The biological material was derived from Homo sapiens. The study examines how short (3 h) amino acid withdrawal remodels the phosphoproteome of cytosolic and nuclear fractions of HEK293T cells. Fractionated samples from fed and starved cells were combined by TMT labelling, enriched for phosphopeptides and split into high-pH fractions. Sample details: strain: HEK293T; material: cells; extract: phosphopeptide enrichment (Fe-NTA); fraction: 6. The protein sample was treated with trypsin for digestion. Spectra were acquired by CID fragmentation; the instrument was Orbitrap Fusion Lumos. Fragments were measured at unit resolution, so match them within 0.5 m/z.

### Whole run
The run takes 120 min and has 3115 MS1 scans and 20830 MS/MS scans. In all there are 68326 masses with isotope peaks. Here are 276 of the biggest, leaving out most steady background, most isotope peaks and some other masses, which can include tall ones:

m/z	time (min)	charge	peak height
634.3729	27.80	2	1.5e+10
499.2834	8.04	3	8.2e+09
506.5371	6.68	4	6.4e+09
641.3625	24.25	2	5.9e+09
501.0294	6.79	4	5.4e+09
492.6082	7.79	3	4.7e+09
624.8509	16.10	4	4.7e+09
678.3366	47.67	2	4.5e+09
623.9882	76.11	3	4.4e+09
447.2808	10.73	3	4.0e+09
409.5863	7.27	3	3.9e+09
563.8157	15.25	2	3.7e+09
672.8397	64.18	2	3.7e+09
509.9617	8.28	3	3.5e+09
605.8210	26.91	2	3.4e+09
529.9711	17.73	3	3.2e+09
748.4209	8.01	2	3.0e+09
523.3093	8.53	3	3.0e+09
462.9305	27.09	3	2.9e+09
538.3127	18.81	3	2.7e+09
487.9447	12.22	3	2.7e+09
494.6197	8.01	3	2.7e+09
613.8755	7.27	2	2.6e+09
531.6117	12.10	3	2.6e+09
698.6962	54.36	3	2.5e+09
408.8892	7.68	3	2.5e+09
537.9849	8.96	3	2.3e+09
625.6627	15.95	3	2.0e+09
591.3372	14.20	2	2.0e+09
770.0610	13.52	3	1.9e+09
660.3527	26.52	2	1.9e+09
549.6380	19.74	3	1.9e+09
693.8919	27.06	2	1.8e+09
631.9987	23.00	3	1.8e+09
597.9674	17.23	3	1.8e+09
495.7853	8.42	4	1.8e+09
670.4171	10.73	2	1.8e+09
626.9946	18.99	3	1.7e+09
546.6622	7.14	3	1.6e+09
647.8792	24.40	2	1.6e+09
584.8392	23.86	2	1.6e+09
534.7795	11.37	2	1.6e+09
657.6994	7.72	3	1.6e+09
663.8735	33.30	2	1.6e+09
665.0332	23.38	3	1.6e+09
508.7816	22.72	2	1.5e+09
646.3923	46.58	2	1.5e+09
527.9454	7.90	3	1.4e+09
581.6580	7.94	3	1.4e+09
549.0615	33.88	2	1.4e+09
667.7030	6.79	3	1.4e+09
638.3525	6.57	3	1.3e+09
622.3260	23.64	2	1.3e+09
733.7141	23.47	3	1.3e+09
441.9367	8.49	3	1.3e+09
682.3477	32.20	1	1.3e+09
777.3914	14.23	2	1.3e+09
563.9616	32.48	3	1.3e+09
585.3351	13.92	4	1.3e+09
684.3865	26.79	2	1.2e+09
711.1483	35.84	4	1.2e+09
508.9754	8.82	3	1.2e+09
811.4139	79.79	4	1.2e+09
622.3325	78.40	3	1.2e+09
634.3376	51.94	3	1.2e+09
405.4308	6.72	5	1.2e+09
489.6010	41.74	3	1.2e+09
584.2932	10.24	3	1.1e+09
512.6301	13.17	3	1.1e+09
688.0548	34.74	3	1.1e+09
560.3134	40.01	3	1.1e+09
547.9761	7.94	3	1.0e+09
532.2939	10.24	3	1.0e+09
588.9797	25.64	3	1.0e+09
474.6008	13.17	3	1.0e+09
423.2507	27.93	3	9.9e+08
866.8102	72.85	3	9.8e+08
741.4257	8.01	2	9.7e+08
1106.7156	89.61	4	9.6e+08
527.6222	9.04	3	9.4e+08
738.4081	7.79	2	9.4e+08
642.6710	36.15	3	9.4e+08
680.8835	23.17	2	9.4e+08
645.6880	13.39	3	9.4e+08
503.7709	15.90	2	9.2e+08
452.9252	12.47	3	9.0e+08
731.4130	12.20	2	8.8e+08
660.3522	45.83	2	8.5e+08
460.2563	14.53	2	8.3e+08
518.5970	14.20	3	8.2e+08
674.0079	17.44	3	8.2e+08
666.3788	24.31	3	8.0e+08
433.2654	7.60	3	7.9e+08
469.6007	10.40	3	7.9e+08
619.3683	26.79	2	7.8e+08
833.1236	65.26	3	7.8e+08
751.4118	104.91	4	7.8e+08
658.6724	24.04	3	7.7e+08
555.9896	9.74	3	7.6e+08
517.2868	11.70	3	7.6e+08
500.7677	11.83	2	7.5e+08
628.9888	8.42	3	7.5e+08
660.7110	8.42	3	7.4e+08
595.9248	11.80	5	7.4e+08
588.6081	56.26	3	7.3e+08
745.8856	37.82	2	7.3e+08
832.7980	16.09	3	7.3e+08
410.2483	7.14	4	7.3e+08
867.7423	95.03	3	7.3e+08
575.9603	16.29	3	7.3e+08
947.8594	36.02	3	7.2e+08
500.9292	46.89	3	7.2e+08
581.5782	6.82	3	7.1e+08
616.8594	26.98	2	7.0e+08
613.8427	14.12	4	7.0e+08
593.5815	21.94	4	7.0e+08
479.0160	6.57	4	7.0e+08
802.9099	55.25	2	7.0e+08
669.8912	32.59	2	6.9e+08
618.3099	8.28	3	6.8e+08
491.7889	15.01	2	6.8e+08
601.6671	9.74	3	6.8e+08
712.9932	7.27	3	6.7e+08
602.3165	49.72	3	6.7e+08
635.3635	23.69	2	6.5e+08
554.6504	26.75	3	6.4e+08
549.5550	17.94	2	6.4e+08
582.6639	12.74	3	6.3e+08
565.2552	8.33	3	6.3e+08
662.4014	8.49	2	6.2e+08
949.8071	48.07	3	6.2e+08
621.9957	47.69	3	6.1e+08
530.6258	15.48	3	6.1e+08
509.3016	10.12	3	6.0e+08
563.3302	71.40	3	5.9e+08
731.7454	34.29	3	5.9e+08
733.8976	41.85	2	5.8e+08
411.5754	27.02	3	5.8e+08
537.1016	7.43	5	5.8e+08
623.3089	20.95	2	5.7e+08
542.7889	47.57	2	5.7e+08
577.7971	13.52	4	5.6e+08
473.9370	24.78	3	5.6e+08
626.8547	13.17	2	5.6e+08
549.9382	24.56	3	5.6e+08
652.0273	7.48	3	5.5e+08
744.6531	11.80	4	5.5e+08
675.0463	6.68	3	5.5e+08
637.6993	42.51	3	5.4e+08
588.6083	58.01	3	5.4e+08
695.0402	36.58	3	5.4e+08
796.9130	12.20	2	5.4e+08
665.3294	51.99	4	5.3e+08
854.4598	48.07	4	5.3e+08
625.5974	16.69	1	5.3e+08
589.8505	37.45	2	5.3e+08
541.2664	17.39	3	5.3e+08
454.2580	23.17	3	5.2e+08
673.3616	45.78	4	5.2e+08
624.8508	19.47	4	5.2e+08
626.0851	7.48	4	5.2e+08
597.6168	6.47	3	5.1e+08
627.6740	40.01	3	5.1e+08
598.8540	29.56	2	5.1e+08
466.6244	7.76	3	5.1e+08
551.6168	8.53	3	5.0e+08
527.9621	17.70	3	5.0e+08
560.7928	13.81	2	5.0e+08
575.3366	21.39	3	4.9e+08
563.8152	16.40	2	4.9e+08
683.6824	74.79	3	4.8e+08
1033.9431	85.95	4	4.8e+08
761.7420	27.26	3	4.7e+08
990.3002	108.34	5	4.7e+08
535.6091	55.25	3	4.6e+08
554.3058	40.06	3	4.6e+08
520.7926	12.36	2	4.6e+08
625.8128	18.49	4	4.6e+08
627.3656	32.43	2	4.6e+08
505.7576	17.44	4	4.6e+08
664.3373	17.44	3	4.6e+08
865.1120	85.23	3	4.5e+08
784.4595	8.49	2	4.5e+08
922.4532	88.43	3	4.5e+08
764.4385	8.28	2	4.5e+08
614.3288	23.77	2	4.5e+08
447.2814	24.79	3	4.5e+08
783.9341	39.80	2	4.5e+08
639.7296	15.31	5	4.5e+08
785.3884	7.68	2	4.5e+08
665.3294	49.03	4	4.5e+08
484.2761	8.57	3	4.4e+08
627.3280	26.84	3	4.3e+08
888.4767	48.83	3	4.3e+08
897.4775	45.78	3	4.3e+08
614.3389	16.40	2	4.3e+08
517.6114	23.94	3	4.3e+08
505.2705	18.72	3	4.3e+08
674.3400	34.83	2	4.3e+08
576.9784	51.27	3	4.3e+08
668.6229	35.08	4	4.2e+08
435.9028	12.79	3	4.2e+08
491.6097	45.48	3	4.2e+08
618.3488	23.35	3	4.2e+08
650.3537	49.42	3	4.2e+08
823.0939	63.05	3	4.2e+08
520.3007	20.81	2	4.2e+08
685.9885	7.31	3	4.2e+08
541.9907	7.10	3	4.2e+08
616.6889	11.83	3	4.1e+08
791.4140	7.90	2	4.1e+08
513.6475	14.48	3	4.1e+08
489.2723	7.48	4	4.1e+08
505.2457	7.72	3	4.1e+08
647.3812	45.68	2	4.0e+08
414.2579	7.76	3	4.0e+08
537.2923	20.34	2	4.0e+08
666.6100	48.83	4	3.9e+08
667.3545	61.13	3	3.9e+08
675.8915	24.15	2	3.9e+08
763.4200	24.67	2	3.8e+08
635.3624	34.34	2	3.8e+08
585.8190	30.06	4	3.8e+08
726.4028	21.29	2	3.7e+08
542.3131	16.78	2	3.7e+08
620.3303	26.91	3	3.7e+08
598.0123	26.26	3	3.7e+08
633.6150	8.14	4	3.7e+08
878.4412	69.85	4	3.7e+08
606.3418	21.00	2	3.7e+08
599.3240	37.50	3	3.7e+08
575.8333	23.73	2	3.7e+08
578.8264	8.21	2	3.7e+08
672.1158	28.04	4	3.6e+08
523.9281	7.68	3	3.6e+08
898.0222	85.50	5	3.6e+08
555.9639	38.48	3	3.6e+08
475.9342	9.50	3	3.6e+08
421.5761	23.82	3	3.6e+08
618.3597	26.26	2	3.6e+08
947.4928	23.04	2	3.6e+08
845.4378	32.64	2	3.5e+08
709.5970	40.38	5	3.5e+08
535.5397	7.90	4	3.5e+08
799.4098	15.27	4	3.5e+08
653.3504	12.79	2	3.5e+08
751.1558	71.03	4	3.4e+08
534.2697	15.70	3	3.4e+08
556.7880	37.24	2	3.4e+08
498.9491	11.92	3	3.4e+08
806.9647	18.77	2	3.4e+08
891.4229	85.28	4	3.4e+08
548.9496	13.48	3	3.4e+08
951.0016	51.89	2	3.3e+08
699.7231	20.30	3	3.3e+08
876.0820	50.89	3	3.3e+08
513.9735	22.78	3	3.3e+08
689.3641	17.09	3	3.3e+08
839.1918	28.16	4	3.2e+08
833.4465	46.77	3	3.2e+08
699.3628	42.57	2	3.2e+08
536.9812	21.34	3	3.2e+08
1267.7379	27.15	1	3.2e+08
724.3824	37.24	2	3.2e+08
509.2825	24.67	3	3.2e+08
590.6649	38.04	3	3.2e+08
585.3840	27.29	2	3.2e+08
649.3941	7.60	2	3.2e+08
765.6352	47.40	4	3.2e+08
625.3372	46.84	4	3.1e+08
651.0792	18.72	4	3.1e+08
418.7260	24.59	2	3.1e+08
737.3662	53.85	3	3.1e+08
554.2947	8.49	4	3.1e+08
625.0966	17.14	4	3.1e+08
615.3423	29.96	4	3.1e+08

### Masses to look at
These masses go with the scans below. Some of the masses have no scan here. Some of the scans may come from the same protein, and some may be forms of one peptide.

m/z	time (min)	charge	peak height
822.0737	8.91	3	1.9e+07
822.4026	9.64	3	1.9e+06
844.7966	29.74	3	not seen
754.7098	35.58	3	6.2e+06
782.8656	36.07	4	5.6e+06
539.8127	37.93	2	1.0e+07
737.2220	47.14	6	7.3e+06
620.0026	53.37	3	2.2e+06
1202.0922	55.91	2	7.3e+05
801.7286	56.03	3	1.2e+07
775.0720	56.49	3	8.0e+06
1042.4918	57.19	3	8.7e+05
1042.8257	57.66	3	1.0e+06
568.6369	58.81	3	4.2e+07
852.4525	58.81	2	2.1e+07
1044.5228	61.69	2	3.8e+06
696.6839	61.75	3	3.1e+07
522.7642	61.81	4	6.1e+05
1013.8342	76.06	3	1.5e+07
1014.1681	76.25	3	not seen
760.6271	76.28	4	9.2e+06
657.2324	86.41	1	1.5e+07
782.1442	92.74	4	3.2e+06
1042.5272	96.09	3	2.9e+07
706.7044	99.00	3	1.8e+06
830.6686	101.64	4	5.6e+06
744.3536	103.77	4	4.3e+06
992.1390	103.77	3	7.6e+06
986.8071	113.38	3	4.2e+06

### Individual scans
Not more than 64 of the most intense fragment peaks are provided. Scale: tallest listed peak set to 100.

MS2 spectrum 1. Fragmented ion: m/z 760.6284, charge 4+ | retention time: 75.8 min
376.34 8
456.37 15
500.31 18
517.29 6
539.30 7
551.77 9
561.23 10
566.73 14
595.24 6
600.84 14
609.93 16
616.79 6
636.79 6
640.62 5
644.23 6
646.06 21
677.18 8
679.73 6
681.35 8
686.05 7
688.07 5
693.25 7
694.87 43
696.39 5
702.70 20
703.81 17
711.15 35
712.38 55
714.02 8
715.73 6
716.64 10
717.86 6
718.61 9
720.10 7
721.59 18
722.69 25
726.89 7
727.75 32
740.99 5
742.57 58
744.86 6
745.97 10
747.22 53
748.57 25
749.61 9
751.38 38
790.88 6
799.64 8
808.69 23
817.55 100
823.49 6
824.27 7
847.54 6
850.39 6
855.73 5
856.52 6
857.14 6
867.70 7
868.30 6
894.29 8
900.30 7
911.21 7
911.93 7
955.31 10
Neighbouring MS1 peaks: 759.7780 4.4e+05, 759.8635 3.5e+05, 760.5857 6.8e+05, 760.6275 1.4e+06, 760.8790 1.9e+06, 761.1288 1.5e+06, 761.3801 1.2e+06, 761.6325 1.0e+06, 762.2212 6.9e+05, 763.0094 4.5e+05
Annotated peaks: y4 at 500.31, y14++ at 712.38, y16++ at 817.55, y19++ at 955.31, b2 at 456.37, b5-H2O at 721.59, b15-H3PO4++ or y16-H2O++ at 808.69
Suggested sequence: [TMT6plex]-LIPSVGS[Phospho]PASSTPLPPDGTGPNSTPNNR [0.80]; [TMT6plex]-LIPS[Phospho]VGSPASSTPLPPDGTGPNSTPNNR [0.05]
The doubt is over which residue is modified.

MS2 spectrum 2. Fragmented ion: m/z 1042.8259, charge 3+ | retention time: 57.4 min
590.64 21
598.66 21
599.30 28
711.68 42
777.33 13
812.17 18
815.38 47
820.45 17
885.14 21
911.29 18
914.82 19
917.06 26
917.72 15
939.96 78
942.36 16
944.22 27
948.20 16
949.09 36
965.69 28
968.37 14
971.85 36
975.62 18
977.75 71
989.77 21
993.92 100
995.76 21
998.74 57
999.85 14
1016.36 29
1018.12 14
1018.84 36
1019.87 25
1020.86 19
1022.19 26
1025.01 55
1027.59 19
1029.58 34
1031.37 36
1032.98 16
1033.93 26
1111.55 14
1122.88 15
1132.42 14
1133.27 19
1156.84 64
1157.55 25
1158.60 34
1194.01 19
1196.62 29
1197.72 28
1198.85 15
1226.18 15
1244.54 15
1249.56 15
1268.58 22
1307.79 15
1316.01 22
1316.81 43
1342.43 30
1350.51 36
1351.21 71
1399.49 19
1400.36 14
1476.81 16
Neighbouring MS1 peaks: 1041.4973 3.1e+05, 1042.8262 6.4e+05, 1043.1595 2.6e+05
Annotated peaks: y16++ at 917.06, y17++ at 965.69, b9++ at 599.30, b14++ at 885.14, b15++ at 949.09, b19++ at 1158.60, b22++ at 1316.01, b25++ at 1476.81, y10-H3PO4 at 1031.37, y11-H3PO4 at 1132.42, b13-H2O++ at 812.17, b23-H3PO4++ at 1350.51, b24-H3PO4++ or b23++ at 1399.49
Suggested sequence: [TMT6plex]-RLELGNLGN[Deamidated]PQMSQQTSC[Carbamidomethyl]ASLDS[Phospho]PGR [0.40]; [TMT6plex]-RLELGN[Deamidated]LGNPQMSQQTSC[Carbamidomethyl]ASLDS[Phospho]PGR [0.30]; [TMT6plex]-RLELGNLGNPQMSQQTSC[Carbamidomethyl]ASLDS[Phospho]PGR selected as M+1 [0.05]
The 1 Da shift has two readings: isotope or deamidation.

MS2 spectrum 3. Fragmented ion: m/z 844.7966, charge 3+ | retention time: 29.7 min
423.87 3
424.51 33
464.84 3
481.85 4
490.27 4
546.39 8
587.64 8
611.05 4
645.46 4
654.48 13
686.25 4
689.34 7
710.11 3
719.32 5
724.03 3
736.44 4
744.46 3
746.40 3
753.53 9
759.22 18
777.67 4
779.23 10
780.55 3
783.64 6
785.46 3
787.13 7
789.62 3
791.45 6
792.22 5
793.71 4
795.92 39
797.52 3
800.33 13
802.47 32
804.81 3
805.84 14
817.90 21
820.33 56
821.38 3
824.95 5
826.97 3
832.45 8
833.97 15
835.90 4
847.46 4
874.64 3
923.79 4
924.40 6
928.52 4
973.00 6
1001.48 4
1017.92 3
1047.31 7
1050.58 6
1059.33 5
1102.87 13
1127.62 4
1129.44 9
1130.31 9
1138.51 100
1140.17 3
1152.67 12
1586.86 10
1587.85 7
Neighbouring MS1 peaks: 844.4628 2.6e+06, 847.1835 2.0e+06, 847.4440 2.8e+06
Annotated peaks: y5 at 847.46, y5++ at 424.51, y9++ at 645.46, y11++ at 746.40, y12++ at 802.47, y15++ at 973.00, b12++ at 736.44, b13 at 1586.86, b17++ at 1130.31, b6-H2O at 797.52
Suggested sequence: [TMT6plex]-TAGELNLLDSDLDVDTK[TMT6plex]VR [0.65]

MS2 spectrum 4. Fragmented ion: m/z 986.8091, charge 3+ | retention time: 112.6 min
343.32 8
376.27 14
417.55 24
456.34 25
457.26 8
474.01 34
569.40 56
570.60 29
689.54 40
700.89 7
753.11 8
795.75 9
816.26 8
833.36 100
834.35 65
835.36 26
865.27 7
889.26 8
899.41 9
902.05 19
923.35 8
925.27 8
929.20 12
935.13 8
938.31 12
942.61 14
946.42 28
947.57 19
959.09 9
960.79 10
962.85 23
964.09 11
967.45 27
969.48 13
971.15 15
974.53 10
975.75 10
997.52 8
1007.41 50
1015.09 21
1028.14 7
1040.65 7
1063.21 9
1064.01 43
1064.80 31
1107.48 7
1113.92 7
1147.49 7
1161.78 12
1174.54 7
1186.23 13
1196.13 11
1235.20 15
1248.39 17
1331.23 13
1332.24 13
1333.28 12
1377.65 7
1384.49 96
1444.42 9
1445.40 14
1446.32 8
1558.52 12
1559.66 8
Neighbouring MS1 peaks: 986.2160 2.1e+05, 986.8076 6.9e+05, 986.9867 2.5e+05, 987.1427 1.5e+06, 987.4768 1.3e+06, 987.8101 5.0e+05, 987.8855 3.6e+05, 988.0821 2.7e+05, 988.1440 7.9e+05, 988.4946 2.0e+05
Annotated peaks: y1 at 376.27, y5 at 833.36, y6 at 946.42, y6++ at 474.01, y8 at 1174.54, b1 at 343.32, b2 at 456.34, b3 at 569.40, b15++ at 1007.41, y13-H2O++ at 899.41, b17-H3PO4++ at 1063.21, b2 M+1 at 457.26, y5 M+1 at 834.35, y6 M+1 at 947.57
Suggested sequence: [TMT6plex]-ILLPSFQDS[Phospho]EDDDDILPNMDK[TMT6plex] [0.70]; [TMT6plex]-ILLPS[Phospho]FQDSEDDDDILPNMDK[TMT6plex] [0.20]
The doubt is over which residue is modified.

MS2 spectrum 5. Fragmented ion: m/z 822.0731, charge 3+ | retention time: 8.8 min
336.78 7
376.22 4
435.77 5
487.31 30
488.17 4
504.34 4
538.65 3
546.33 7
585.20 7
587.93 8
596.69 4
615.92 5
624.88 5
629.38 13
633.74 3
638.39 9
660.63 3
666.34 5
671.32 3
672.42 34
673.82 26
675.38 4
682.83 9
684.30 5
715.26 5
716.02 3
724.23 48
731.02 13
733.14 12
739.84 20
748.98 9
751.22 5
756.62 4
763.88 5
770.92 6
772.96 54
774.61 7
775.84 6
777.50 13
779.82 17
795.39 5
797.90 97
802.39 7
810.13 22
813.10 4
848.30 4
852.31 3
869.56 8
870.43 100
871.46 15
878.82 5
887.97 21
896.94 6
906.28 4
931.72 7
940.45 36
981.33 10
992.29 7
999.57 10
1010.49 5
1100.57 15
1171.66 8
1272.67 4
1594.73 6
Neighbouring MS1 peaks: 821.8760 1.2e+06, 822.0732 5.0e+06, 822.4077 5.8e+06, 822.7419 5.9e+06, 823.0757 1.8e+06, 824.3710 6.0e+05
Annotated peaks: y2 at 504.34, y4 at 672.42, y4++ at 336.78, y6 at 870.43, y6++ at 435.77, y7 at 999.57, y8 at 1100.57, y9 at 1171.66, y10 at 1272.67, y13++ at 779.82, y16++ at 940.45, b3 at 585.20, b6 at 906.28, b8++ at 546.33, b9++ at 596.69, b11++ at 682.83, b12++ at 733.14, b13 at 1594.73, b13++ at 797.90, b17++ at 981.33, y13-H2O++ at 770.92, b5-H3PO4 at 671.32, b9-H2O++ at 587.93, b10-H2O++ at 638.39, b11-H3PO4++ at 633.74, b11-H2O++ at 673.82, b12-H3PO4++ at 684.30, b12-H2O++ at 724.23, b13-H3PO4++ at 748.98, b15-H2O++ at 887.97, b3-H3PO4 or y2-NH3 at 487.31, y6 M+1 at 871.46
Suggested sequence: [TMT6plex]-SST[Phospho]PSHGQTTATEPTPAQK[TMT6plex] [0.55]; [TMT6plex]-SS[Phospho]TPSHGQTTATEPTPAQK[TMT6plex] [0.30]; [TMT6plex]-S[Phospho]STPSHGQTTATEPTPAQK[TMT6plex] [0.15]
The doubt is over which residue is modified.

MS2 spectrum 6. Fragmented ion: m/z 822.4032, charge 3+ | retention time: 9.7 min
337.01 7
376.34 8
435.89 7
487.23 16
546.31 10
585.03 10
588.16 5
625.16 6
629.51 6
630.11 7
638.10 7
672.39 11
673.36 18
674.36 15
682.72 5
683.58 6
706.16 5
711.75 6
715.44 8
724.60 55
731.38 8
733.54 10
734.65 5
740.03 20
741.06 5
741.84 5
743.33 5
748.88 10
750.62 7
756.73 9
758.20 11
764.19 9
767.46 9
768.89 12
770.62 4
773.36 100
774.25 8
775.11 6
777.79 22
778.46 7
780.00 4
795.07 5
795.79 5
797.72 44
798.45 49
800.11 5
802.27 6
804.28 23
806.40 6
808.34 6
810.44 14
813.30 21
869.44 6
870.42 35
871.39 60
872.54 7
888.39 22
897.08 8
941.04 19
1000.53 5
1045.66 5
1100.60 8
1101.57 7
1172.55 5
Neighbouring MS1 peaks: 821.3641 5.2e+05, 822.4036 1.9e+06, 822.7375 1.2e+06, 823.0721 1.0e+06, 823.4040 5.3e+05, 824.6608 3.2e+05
Annotated peaks: y1 at 376.34, y4 at 673.36, y6 at 871.39, y7 at 1000.53, y9 at 1172.55, y16++ at 941.04, b3 at 585.03, b8++ at 546.31, b11++ at 682.72, b12++ at 733.54, b13++ at 797.72, b15++ at 897.08, b6-H3PO4 at 808.34, b13-H3PO4++ at 748.88, b3-H3PO4 or y2-H2O at 487.23, b12-H2O++ or b12-NH3++ at 724.60, y6 M+1 at 872.54
Suggested sequence: [TMT6plex]-SS[Phospho]TPSHGQTTATEPTPAQ[Deamidated]K[TMT6plex] [0.65]

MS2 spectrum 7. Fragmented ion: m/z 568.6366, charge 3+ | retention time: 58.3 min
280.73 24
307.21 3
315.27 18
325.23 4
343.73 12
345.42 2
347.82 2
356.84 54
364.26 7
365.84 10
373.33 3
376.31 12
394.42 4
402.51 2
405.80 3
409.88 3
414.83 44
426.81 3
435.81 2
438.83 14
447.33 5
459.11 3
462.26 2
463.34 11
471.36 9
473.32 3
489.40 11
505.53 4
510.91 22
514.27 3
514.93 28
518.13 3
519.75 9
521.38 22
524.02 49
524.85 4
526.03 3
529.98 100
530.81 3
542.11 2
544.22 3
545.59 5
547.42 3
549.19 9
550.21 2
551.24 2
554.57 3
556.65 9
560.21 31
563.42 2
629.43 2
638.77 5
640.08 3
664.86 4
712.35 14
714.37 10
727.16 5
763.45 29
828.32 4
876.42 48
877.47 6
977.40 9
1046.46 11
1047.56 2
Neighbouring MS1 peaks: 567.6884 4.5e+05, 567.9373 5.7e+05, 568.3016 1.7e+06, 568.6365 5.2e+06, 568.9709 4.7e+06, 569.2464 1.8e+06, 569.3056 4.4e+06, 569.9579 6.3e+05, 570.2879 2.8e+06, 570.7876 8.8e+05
Annotated peaks: y1 at 376.31, y2 at 463.34, y3 at 560.21, y3++ at 280.73, y5 at 828.32, y5++ at 414.83, y6++ at 471.36, b3 at 547.42, b5 at 763.45, b6 at 876.42, b6++ at 438.83, b7 at 977.40, b7++ at 489.40, b10++ at 664.86, y4-H3PO4 at 629.43, y4-H3PO4++ at 315.27, y5-H3PO4++ at 365.84, b8-H3PO4 at 1046.46, b8-H3PO4++ at 524.02, b6 M+1 at 877.47, b8-H3PO4 M+1 at 1047.56
Suggested sequence: [TMT6plex]-VAFSEITS[Phospho]PSK[TMT6plex] [0.99]

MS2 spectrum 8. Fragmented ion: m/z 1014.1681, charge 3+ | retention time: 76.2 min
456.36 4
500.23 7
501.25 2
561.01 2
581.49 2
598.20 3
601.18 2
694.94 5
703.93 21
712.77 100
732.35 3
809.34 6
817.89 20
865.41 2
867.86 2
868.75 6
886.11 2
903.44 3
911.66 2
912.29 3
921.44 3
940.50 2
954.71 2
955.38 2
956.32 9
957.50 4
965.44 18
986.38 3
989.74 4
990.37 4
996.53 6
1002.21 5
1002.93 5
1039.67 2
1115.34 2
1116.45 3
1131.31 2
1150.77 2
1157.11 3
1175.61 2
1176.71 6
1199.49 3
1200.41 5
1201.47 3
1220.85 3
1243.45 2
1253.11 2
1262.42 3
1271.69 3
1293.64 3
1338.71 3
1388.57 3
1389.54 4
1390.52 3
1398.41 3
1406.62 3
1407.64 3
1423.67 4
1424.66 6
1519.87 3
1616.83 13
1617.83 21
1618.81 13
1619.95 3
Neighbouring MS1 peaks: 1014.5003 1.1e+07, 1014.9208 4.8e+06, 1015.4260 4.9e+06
Annotated peaks: y4 at 500.23, y14 at 1424.66, y14++ at 712.77, y16++ at 817.89, y21++ at 1039.67, b2 at 456.36, b14 at 1616.83, y16-NH3 at 1617.83, y14-H2O++ or b12++ at 703.93, y4 M+1 at 501.25, y16-NH3 M+1 at 1618.81
Suggested sequence: [TMT6plex]-LIPSVGS[Phospho]PASSTPLPPDGTGPN[Deamidated]STPNNR [0.65]; [TMT6plex]-LIPSVGS[Phospho]PASSTPLPPDGTGPNSTPNN[Deamidated]R [0.10]; [TMT6plex]-LIPSVGS[Phospho]PASSTPLPPDGTGPNSTPN[Deamidated]NR [0.10]

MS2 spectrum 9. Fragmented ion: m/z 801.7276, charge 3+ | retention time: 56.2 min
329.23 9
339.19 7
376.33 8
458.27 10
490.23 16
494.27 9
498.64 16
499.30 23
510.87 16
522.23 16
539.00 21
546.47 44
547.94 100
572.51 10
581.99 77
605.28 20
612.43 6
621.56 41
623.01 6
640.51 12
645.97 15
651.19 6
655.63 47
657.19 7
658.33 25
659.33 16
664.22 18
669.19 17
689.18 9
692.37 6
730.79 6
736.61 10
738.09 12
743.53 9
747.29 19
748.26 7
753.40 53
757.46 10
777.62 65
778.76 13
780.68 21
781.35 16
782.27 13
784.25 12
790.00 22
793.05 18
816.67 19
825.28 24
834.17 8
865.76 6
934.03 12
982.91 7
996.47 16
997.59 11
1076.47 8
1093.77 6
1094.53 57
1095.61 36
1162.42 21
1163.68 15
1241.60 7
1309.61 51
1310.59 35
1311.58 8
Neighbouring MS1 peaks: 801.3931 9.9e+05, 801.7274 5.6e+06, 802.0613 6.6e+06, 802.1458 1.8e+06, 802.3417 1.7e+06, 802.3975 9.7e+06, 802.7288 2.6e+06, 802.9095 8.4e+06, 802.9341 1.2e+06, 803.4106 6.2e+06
Annotated peaks: y1 at 376.33, y2 at 490.23, y4 at 658.33, y5 at 825.28, y8 at 1094.53, y8++ at 547.94, y9 at 1241.60, y9++ at 621.56, y10++ at 657.19, y11++ at 692.37, b4 at 664.22, b9++ at 546.47, b10 at 1162.42, b10++ at 581.99, b11 at 1309.61, b11++ at 655.63, b14++ at 790.00, y8-H3PO4 at 996.47, y8-H2O at 1076.47, y9-H2O++ at 612.43, b5-H2O at 747.29, y9-H3PO4++ or b10-H2O++ at 572.51, b5-H2O M+1 at 748.26, y8 M+1 at 1095.61, b11 M+1 at 1310.59
Suggested sequence: [TMT6plex]-AS[Phospho]PVTSPAAAFPTAS[Phospho]PANK[TMT6plex] [0.90]; [TMT6plex]-ASPVTS[Phospho]PAAAFPTAS[Phospho]PANK[TMT6plex] [0.10]
The doubt is over which residue is modified.

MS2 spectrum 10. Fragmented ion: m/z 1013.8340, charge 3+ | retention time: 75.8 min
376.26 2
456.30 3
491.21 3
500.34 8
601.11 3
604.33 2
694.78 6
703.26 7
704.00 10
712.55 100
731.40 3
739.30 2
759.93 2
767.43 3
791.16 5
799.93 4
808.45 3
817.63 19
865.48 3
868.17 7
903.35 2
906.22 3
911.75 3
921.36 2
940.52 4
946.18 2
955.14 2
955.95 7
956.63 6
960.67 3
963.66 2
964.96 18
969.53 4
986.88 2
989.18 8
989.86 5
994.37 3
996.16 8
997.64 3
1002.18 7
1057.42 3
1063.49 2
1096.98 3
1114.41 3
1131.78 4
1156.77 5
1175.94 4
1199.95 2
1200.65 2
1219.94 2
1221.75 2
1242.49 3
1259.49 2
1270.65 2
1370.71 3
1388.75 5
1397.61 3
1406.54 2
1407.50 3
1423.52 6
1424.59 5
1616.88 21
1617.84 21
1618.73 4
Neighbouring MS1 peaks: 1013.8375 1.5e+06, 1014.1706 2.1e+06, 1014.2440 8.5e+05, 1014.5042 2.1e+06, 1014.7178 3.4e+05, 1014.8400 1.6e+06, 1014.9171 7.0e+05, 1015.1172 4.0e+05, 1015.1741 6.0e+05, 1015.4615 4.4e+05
Annotated peaks: y4 at 500.34, y9 at 956.63, y14++ at 712.55, y16++ at 817.63, y17++ at 868.17, y18++ at 911.75, b2 at 456.30, b9 at 1131.78, b14 at 1616.88, b16++ at 906.22, b7-H3PO4 at 865.48, b12-H2O at 1388.75, b24-H3PO4++ at 1221.75, b14 M+1 at 1617.84
Suggested sequence: [TMT6plex]-LIPSVGS[Phospho]PASSTPLPPDGTGPNSTPNNR [0.80]; [TMT6plex]-LIPS[Phospho]VGSPASSTPLPPDGTGPNSTPNNR [0.10]; [TMT6plex]-LIPSVGSPAS[Phospho]STPLPPDGTGPNSTPNNR [0.05]
The doubt is over which residue is modified.

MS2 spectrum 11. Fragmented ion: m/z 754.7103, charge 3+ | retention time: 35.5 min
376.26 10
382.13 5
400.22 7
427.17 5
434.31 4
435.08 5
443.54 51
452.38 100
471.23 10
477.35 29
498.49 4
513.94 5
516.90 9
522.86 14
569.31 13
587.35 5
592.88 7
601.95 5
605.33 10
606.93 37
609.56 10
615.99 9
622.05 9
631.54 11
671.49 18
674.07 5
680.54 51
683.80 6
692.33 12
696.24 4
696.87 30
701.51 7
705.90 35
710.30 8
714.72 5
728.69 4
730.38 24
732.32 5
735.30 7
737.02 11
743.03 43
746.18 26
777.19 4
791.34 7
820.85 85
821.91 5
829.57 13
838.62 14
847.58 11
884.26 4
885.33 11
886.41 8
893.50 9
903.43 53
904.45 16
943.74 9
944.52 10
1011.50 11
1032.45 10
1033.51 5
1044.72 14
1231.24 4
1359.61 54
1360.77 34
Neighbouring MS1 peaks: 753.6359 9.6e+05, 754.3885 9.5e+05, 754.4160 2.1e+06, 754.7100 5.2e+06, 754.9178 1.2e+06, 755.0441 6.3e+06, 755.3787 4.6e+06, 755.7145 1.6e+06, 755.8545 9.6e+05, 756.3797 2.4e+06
Annotated peaks: y1 at 376.26, y2 at 477.35, y3 at 605.33, y4 at 692.33, y6 at 903.43, y6++ at 452.38, y7 at 1032.45, y7++ at 516.90, y13++ at 847.58, b3 at 569.31, b8 at 1044.72, b8++ at 522.86, b9++ at 615.99, b10 at 1359.61, b10++ at 680.54, b13++ at 829.57, b14++ at 893.50, b15++ at 943.74, y3-H2O at 587.35, y13-H2O++ at 838.62, b3-H3PO4 at 471.23, b8-H2O++ at 513.94, b9-H2O++ at 606.93, b10-H3PO4++ at 631.54, b10-H2O++ at 671.49, b12-H3PO4++ at 737.02, y6 M+1 at 904.45, y7 M+1 at 1033.51, b10 M+1 at 1360.77
Suggested sequence: [TMT6plex]-GTT[Phospho]PPPPSWEPNSQTK[TMT6plex] [0.70]; [TMT6plex]-GT[Phospho]TPPPPSWEPNSQTK[TMT6plex] [0.25]
The doubt is over which residue is modified.

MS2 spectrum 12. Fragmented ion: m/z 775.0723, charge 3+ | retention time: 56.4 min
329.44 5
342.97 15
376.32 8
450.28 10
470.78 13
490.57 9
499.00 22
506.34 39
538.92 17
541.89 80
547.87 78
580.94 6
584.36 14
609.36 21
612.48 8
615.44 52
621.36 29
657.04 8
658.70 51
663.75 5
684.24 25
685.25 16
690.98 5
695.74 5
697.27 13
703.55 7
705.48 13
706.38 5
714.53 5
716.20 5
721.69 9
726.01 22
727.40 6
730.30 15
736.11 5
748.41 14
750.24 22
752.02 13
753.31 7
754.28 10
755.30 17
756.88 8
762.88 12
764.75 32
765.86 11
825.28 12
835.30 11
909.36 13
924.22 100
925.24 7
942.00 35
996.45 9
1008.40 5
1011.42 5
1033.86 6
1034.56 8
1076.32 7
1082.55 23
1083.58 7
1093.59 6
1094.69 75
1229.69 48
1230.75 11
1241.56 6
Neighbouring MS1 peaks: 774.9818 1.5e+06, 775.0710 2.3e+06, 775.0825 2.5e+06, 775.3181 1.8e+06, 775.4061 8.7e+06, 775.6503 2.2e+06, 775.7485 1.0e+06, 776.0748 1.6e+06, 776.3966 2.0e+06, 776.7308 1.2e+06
Compared with scan 9, the neutral mass is about 79.97 Da lighter. Recurring here: scan 9's y1, y4, y5, y8, y8++, y9, y9++ and y10++. Moved by the same mass, divided by the ion's charge: scan 9's b4 to 584.36, b9++ to 506.34, b10 to 1082.55, b10++ to 541.89, b11 to 1229.69.
Annotated peaks: y1 at 376.32, y4 at 658.70, y5 at 825.28, y8 at 1094.69, y8++ at 547.87, y9 at 1241.56, y9++ at 621.36, y10++ at 657.04, b4 at 584.36, b9 at 1011.42, b9++ at 506.34, b10 at 1082.55, b10++ at 541.89, b11 at 1229.69, b11++ at 615.44, b13++ at 714.53, b14++ at 750.24, y7-H3PO4++ at 450.28, y8-H3PO4 at 996.45, y9-H2O++ at 612.48, b13-H2O++ at 705.48, b10 M+1 at 1083.58, b11 M+1 at 1230.75
Suggested sequence: [TMT6plex]-ASPVTSPAAAFPTAS[Phospho]PANK[TMT6plex] [0.99]

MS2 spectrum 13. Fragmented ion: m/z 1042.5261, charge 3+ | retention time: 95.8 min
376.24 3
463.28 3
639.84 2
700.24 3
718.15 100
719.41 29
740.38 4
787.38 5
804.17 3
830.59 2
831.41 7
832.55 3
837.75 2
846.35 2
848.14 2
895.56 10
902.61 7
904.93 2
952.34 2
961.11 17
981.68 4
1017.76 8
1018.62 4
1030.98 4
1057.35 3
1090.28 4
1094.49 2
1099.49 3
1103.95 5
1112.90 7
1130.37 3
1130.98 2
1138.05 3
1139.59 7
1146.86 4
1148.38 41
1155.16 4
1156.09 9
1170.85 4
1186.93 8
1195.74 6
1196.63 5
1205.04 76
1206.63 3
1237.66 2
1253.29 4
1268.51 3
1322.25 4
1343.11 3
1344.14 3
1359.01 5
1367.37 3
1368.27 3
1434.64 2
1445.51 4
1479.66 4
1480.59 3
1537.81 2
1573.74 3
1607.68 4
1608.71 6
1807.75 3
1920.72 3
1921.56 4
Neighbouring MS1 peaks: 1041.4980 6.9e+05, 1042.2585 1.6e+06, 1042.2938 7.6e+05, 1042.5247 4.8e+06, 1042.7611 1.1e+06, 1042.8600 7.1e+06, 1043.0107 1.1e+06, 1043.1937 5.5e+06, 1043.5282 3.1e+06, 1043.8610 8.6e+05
Annotated peaks: y1 at 376.24, y2 at 463.28, y5 at 718.15, y6 at 831.41, y7 at 902.61, b5 at 787.38, b11 at 1479.66, b12 at 1607.68, b13++ at 848.14, b14 at 1807.75, b15 at 1920.72, b15++ at 961.11, b19++ at 1148.38, b20++ at 1205.04, b21++ at 1253.29, y24-H3PO4++ at 1343.11, b8-H3PO4 at 1057.35, b10-H3PO4 at 1268.51, b14-H2O++ at 895.56, b20-H3PO4++ at 1156.09, y6 M+1 at 832.55, b11 M+1 at 1480.59, b15 M+1 at 1921.56
Suggested sequence: [TMT6plex]-LEDAES[Phospho]SNPNLQSLLSTDALPSASK[TMT6plex] [0.55]; [TMT6plex]-LEDAESS[Phospho]NPNLQSLLSTDALPSASK[TMT6plex] [0.45]
The doubt is over which residue is modified.

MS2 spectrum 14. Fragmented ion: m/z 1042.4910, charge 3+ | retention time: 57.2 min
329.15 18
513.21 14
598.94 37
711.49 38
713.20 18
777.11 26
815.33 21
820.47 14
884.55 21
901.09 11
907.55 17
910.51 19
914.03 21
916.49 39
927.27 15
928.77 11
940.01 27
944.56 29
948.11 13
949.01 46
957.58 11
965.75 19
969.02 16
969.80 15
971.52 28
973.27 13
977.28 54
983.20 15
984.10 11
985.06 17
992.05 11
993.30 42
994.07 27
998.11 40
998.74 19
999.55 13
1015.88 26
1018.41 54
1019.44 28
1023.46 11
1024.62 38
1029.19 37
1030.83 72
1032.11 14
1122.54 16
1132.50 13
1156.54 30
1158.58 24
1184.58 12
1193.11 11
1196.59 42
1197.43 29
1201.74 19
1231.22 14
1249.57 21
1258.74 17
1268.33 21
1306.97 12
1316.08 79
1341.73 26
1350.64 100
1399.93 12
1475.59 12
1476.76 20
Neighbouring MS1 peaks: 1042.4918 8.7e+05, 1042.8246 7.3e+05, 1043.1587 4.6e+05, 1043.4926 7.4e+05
Annotated peaks: y3 at 329.15, y17++ at 965.75, b9 at 1196.59, b9++ at 598.94, b11++ at 711.49, b12++ at 777.11, b13++ at 820.47, b18++ at 1122.54, b20++ at 1201.74, b22++ at 1316.08, y9-H3PO4 at 944.56, y11-H3PO4 at 1132.50, b23-H3PO4++ at 1350.64, y5-H3PO4 or b7++ at 513.21, b14++ or a6 at 884.55, y17-H3PO4++ or y16++ at 916.49, b9 M+1 at 1197.43
Suggested sequence: [TMT6plex]-RLELGNLGNPQMSQQTSC[Carbamidomethyl]ASLDS[Phospho]PGR [0.95]

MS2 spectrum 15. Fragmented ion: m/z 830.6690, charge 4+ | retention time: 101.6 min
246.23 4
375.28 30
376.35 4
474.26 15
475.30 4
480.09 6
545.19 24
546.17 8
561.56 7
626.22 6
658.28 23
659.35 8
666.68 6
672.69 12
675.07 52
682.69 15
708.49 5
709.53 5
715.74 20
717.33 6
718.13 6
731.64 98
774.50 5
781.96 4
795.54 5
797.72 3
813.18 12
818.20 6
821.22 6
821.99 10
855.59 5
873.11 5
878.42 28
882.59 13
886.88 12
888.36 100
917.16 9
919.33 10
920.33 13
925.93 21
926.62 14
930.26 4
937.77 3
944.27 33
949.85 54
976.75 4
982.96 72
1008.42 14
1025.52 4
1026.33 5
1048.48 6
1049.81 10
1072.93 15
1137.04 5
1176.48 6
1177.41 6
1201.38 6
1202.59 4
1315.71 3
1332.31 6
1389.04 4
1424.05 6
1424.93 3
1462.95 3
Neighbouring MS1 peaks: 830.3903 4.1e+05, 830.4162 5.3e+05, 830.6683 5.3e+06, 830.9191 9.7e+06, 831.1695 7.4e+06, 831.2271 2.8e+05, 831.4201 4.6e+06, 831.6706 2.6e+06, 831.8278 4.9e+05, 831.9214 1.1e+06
Annotated peaks: y2 at 246.23, y3 at 375.28, y4 at 474.26, y5 at 545.19, y6 at 658.28, y8 at 919.33, y9 at 1048.48, y10 at 1176.48, y12++ at 717.33, y13++ at 774.50, b9++ at 675.07, b10++ at 731.64, b13++ at 886.88, b14++ at 944.27, b15++ at 1008.42, b16++ at 1072.93, y14-H2O++ at 821.99, b8-H3PO4++ at 561.56, b10-H3PO4++ at 682.69, b13-NH3++ or b13-H2O++ at 878.42, y3 M+1 at 376.35, y4 M+1 at 475.30, y5 M+1 at 546.17, y6 M+1 at 659.35
Suggested sequence: [TMT6plex]-APLHNLT[Phospho]YELPTLNQEQENFLAVEAR [0.70]; [TMT6plex]-APLHNLTY[Phospho]ELPTLNQEQENFLAVEAR [0.30]
The doubt is over which residue is modified.

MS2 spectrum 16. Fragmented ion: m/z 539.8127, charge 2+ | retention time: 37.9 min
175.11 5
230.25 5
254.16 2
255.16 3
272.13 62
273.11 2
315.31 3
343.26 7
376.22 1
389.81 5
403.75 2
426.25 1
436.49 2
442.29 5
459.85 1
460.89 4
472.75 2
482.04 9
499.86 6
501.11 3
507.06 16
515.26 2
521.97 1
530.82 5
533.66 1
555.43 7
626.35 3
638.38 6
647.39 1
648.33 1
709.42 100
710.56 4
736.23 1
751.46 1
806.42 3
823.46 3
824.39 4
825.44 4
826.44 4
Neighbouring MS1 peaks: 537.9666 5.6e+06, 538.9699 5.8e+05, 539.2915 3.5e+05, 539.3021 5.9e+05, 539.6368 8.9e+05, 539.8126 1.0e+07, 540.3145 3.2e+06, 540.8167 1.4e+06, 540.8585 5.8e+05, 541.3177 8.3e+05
Annotated peaks: y1 at 175.11, y2 at 272.13, b1 at 343.26, b2 at 442.29, b3 at 555.43, b4 at 626.35, y2-H2O at 254.16, y2-NH3 at 255.16, y4-H3PO4 at 426.25, y4-NH3 at 507.06, y6-H3PO4 at 638.38, b5-H3PO4 at 709.42, b6-H3PO4 at 806.42, a1 at 315.31, precursor-H2O++ at 530.82, b5-H3PO4 M+1 at 710.56
Suggested sequence: [TMT6plex]-IVLAT[Phospho]PR [0.99]

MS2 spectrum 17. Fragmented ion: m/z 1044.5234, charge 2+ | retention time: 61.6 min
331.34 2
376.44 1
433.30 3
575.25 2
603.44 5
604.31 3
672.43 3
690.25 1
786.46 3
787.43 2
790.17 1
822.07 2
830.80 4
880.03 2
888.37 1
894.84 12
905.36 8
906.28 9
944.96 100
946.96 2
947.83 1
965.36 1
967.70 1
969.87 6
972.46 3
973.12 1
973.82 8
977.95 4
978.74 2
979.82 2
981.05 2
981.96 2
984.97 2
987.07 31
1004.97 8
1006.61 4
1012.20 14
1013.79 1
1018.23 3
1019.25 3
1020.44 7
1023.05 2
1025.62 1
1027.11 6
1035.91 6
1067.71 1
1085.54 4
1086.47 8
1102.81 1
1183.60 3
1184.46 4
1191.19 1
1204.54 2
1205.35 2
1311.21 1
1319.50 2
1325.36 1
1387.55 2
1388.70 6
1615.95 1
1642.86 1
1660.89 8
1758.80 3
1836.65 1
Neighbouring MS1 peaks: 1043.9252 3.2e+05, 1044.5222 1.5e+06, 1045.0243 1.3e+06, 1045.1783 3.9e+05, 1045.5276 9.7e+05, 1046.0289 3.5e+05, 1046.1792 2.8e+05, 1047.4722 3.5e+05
Annotated peaks: y2 at 433.30, y4 at 603.44, y9 at 1183.60, y13 at 1660.89, b1 at 331.34, b6 at 905.36, y6-H3PO4 at 786.46, y8-H3PO4 at 972.46, y9-H3PO4 at 1085.54, b11-H3PO4 at 1387.55
Suggested sequence: [TMT6plex]-TPFNTDLGENS[Phospho]GIGK[TMT6plex] [0.99]

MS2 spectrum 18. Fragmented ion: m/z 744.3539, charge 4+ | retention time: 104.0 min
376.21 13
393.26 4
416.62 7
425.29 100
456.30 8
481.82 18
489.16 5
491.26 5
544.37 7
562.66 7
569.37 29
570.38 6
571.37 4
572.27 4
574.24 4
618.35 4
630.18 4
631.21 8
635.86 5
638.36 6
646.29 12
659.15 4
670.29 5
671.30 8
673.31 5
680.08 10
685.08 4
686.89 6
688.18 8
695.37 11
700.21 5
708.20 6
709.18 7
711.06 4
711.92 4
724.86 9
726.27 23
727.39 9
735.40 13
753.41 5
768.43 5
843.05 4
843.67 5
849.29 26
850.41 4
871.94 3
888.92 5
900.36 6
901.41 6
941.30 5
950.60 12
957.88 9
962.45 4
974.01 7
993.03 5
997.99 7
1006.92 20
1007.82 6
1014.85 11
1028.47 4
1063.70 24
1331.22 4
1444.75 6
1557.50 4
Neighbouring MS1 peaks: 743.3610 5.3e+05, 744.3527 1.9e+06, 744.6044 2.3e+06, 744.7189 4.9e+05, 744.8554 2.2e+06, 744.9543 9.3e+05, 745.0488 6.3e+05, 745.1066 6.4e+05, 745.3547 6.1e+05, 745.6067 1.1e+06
Annotated peaks: y1 at 376.21, y2 at 491.26, y3 at 638.36, y5 at 849.29, y5++ at 425.29, y6 at 962.45, y6++ at 481.82, y11++ at 768.43, y14++ at 974.01, b2 at 456.30, b3 at 569.37, b5 at 753.41, b6 at 900.36, b7 at 1028.47, b14++ at 950.60, b15++ at 1006.92, b16++ at 1063.70, b10-H3PO4++ at 671.30, b14-H3PO4++ at 901.41, b15-H3PO4++ at 957.88, b15-H2O++ at 997.99, b16-H3PO4++ at 1014.85, b5-H2O or y4-NH3 at 735.40, b3 M+1 at 570.38, y5 M+1 at 850.41
Suggested sequence: [TMT6plex]-ILLPSFQDS[Phospho]EDDDDILPNM[Oxidation]DK[TMT6plex] [0.98]

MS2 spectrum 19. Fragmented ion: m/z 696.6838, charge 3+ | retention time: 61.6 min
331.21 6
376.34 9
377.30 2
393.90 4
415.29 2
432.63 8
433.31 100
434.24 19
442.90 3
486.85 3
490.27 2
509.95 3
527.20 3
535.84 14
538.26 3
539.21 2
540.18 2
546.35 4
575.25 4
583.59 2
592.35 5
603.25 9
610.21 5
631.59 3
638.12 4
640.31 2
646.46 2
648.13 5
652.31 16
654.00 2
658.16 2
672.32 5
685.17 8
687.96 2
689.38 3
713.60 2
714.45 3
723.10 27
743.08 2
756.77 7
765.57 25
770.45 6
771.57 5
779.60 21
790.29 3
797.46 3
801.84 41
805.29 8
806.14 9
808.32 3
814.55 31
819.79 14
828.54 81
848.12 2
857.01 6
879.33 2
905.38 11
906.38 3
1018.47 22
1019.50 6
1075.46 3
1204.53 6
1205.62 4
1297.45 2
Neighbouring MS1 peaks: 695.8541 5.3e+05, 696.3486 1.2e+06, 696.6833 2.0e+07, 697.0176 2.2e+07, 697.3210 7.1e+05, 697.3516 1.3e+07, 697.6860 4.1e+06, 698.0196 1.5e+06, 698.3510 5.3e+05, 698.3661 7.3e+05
The same neutral mass as scan 17, in a different charge state and at about the same time. Shared peaks include scan 17's b1, b6 and y2.
Annotated peaks: y1 at 376.34, y2 at 433.31, y3 at 546.35, y5 at 770.45, y8++ at 535.84, y9++ at 592.35, b1 at 331.21, b3 at 575.25, b4 at 689.38, b5 at 790.29, b6 at 905.38, b7 at 1018.47, b7++ at 509.95, b8 at 1075.46, b8++ at 538.26, b9 at 1204.53, b13++ at 828.54, b14++ at 857.01, y2-H2O at 415.29, y6-H3PO4++ at 393.90, y8-H3PO4++ at 486.85, b12-H3PO4++ at 723.10, b13-H3PO4++ at 779.60, y4 or b9++ at 603.25, b13-H2O++ or b13-NH3++ at 819.79, y1 M+1 at 377.30, y2 M+1 at 434.24, b6 M+1 at 906.38, b7 M+1 at 1019.50, b9 M+1 at 1205.62
Suggested sequence: [TMT6plex]-TPFNTDLGENS[Phospho]GIGK[TMT6plex] [0.99]

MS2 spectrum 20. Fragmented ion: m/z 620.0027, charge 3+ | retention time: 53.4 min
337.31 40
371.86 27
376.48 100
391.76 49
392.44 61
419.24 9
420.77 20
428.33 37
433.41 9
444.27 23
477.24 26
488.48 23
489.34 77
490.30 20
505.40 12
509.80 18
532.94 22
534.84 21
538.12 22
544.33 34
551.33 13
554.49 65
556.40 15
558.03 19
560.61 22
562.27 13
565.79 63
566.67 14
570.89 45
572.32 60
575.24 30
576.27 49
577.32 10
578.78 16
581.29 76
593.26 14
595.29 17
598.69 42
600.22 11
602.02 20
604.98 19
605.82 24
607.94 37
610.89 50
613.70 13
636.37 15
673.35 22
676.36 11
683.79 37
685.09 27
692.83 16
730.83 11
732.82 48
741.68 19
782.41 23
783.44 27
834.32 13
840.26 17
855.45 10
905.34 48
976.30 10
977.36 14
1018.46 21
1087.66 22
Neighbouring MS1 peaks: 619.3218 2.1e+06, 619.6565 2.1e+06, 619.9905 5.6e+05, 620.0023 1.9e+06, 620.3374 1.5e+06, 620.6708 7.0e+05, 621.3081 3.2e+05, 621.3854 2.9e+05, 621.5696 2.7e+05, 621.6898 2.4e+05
Annotated peaks: y1 at 376.48, y2 at 489.34, y3 at 576.27, y4 at 673.35, y4++ at 337.31, y5 at 840.26, y5++ at 420.77, y6++ at 477.24, y8++ at 556.40, y9++ at 600.22, b6 at 834.32, b7 at 905.34, b8 at 1018.46, b8++ at 509.80, y6-H3PO4 at 855.45, b9-H3PO4++ at 544.33, b11-H3PO4++ at 636.37, b12-H3PO4++ at 692.83, b12-H2O++ at 732.82, b9++ or b10-H3PO4++ at 593.26, y2 M+1 at 490.30, y3 M+1 at 577.32
Suggested sequence: [TMT6plex]-SLETSSALS[Phospho]PSLK[TMT6plex] [0.99]

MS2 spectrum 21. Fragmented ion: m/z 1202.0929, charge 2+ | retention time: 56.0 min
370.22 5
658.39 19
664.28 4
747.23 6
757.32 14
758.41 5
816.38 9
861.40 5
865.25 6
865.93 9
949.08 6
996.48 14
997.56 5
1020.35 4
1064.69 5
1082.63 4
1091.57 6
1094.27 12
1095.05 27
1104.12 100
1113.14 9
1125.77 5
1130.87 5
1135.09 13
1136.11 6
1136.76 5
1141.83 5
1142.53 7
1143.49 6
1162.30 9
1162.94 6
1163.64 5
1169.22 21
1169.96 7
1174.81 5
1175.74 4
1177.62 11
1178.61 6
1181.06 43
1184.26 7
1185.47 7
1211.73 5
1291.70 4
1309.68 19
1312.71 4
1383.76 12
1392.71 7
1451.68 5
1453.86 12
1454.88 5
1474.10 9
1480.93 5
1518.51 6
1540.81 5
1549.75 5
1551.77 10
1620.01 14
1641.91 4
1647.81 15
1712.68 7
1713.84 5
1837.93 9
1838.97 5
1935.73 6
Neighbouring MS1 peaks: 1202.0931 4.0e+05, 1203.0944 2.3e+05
The same neutral mass as scan 9, at another charge and at about the same time. Recurring here: scan 9's b4, b10, b11, y4 and y8.
Annotated peaks: y4 at 658.39, y8 at 1094.27, y10 at 1312.71, y11 at 1383.76, y13 at 1551.77, b4 at 664.28, b8 at 1020.35, b9 at 1091.57, b10 at 1162.30, b11 at 1309.68, y8-H3PO4 at 996.48, y13-H3PO4 at 1453.86, y14-H3PO4 at 1540.81, y15-H3PO4 at 1641.91, y17-H3PO4 at 1837.93, b2-H3PO4 at 370.22, b5-H2O at 747.23, b10-H3PO4 at 1064.69, b11-H3PO4 at 1211.73, b11-H2O at 1291.70, b14-H3PO4 at 1480.93, b15-H3PO4 at 1647.81
Suggested sequence: [TMT6plex]-AS[Phospho]PVTSPAAAFPTAS[Phospho]PANK[TMT6plex] [0.90]; [TMT6plex]-AS[Phospho]PVTSPAAAFPT[Phospho]ASPANK[TMT6plex] [0.05]
The doubt is over which residue is modified.

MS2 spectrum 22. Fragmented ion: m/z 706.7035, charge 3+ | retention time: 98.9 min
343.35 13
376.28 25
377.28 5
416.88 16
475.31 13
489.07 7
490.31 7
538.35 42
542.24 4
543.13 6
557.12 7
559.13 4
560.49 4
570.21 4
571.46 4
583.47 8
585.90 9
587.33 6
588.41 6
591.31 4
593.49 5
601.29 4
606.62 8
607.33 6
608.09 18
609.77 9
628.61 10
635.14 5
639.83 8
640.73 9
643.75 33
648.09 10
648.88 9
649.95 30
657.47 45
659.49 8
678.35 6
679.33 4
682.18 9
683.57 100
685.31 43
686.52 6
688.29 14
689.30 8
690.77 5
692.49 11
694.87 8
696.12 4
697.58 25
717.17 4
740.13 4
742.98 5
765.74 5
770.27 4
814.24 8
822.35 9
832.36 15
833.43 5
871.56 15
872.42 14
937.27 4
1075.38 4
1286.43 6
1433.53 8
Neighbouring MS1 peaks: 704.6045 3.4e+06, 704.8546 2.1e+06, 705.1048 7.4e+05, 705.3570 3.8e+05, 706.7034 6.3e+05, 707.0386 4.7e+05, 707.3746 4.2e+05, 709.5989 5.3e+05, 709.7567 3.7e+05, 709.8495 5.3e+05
Annotated peaks: y1 at 376.28, y2 at 475.31, y4 at 685.31, y4++ at 343.35, y5 at 832.36, y5++ at 416.88, y9++ at 649.95, b3 at 542.24, b8++ at 587.33, b9 at 1286.43, b9++ at 643.75, b10 at 1433.53, b11++ at 765.74, b12++ at 822.35, y9-H2O++ at 640.73, y11-H3PO4++ at 740.13, b8-H3PO4 at 1075.38, y1 M+1 at 377.28, y5 M+1 at 833.43
Suggested sequence: [TMT6plex]-NPTT[Phospho]PSS[Phospho]VIFPLVK[TMT6plex] [0.60]; [TMT6plex]-NPTT[Phospho]PS[Phospho]SVIFPLVK[TMT6plex] [0.20]; [TMT6plex]-NPT[Phospho]TPSS[Phospho]VIFPLVK[TMT6plex] [0.10]; [TMT6plex]-NPTTPS[Phospho]S[Phospho]VIFPLVK[TMT6plex] [0.05]
The doubt is over which residue is modified.

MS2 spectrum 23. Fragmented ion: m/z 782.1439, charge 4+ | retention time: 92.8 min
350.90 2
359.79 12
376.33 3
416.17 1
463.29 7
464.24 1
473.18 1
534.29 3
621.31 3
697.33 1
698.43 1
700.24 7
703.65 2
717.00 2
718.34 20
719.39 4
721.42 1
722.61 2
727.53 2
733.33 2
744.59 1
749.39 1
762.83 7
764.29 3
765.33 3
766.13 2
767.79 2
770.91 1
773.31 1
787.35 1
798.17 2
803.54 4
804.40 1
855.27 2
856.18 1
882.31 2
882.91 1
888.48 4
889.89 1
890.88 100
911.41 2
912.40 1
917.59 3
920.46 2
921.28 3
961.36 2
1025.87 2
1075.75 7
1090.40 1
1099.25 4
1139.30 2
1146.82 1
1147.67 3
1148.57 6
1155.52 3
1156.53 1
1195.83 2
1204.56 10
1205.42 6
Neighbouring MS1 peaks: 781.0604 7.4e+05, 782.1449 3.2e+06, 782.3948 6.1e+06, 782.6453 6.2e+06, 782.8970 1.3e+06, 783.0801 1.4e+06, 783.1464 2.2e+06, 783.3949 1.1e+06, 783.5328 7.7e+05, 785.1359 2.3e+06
Annotated peaks: y1 at 376.33, y2 at 463.29, y3 at 534.29, y4 at 621.31, y5 at 718.34, y5++ at 359.79, b12++ at 764.29, b19-H3PO4++ at 1099.25, b20++ or b21-H3PO4++ at 1204.56, y2 M+1 at 464.24, y5 M+1 at 719.39
Suggested sequence: [TMT6plex]-LEDAESSNPNLQS[Phospho]LLSTDALPSASK[TMT6plex] [0.70]; [TMT6plex]-LEDAESSNPNLQSLLS[Phospho]TDALPSASK[TMT6plex] [0.10]
The doubt is over which residue is modified.

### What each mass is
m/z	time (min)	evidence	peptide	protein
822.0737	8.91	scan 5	[TMT6plex]-SST[Phospho]PSHGQTTATEPTPAQK[TMT6plex] (site uncertain)	BCL9
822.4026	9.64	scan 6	[TMT6plex]-SS[Phospho]TPSHGQTTATEPTPAQ[Deamidated]K[TMT6plex] (uncertain)	BCL9, if the peptide is right
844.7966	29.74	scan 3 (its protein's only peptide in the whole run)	[TMT6plex]-TAGELNLLDSDLDVDTK[TMT6plex]VR (uncertain)	SYNJ2, if the peptide is right (rests on one peptide)
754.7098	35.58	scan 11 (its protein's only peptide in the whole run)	[TMT6plex]-GTT[Phospho]PPPPSWEPNSQTK[TMT6plex] (site uncertain)	LATS1 (rests on one peptide)
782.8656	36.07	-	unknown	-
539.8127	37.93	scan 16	[TMT6plex]-IVLAT[Phospho]PR	MIS18BP1
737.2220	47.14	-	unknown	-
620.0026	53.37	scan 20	[TMT6plex]-SLETSSALS[Phospho]PSLK[TMT6plex]	SETX
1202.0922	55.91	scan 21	[TMT6plex]-AS[Phospho]PVTSPAAAFPTAS[Phospho]PANK[TMT6plex] (site uncertain)	BAZ2A
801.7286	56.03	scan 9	[TMT6plex]-AS[Phospho]PVTSPAAAFPTAS[Phospho]PANK[TMT6plex] (site uncertain)	BAZ2A
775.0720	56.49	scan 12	[TMT6plex]-ASPVTSPAAAFPTAS[Phospho]PANK[TMT6plex]	BAZ2A
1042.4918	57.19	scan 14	[TMT6plex]-RLELGNLGNPQMSQQTSC[Carbamidomethyl]ASLDS[Phospho]PGR	ORC1
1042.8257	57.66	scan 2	[TMT6plex]-RLELGNLGN[Deamidated]PQMSQQTSC[Carbamidomethyl]ASLDS[Phospho]PGR (only a guess)	ORC1, if the peptide is right
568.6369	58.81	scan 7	[TMT6plex]-VAFSEITS[Phospho]PSK[TMT6plex]	ORC1
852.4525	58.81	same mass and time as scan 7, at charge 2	[TMT6plex]-VAFSEITS[Phospho]PSK[TMT6plex]	ORC1
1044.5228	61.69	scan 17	[TMT6plex]-TPFNTDLGENS[Phospho]GIGK[TMT6plex]	MIS18BP1
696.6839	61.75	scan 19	[TMT6plex]-TPFNTDLGENS[Phospho]GIGK[TMT6plex]	MIS18BP1
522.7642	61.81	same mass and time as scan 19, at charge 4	[TMT6plex]-TPFNTDLGENS[Phospho]GIGK[TMT6plex]	MIS18BP1
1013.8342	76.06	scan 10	[TMT6plex]-LIPSVGS[Phospho]PASSTPLPPDGTGPNSTPNNR (site uncertain)	BCL9
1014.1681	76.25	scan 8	[TMT6plex]-LIPSVGS[Phospho]PASSTPLPPDGTGPN[Deamidated]STPNNR (uncertain)	BCL9
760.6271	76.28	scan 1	[TMT6plex]-LIPSVGS[Phospho]PASSTPLPPDGTGPNSTPNNR (site uncertain)	BCL9
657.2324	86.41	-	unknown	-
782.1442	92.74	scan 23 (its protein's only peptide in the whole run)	[TMT6plex]-LEDAESSNPNLQS[Phospho]LLSTDALPSASK[TMT6plex] (uncertain)	ASF1A, if the peptide is right (rests on one peptide)
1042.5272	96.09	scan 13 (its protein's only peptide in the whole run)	[TMT6plex]-LEDAES[Phospho]SNPNLQSLLSTDALPSASK[TMT6plex] (site uncertain)	ASF1A (rests on one peptide)
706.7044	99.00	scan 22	[TMT6plex]-NPTT[Phospho]PSS[Phospho]VIFPLVK[TMT6plex] (site uncertain)	MIS18BP1
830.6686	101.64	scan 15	[TMT6plex]-APLHNLT[Phospho]YELPTLNQEQENFLAVEAR (site uncertain)	MIS18BP1
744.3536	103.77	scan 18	[TMT6plex]-ILLPSFQDS[Phospho]EDDDDILPNM[Oxidation]DK[TMT6plex]	MIS18BP1
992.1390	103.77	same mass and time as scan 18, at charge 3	[TMT6plex]-ILLPSFQDS[Phospho]EDDDDILPNM[Oxidation]DK[TMT6plex]	MIS18BP1
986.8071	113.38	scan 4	[TMT6plex]-ILLPSFQDS[Phospho]EDDDDILPNMDK[TMT6plex] (site uncertain)	MIS18BP1

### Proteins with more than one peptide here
- Scans 1, 5, 8 and 10: 2 peptides of B-cell CLL/lymphoma 9 protein (BCL9, O00512). These scans cover residues 153-171 and 285-312 of its 1426 residues. Scan 6 may belong here too.
- Scans 4, 15, 16, 17, 18, 19 and 22: 5 peptides of Mis18-binding protein 1 (MIS18BP1, Q6P0N0). These scans cover residues 212-237, 342-348, 1000-1034 and 1094-1108 of its 1132 residues.
- Scans 7 and 14: 2 peptides of Origin recognition complex subunit 1 (ORC1, Q13415). These scans cover residues 236-261 and 266-276 of its 861 residues. Scan 2 may belong here too.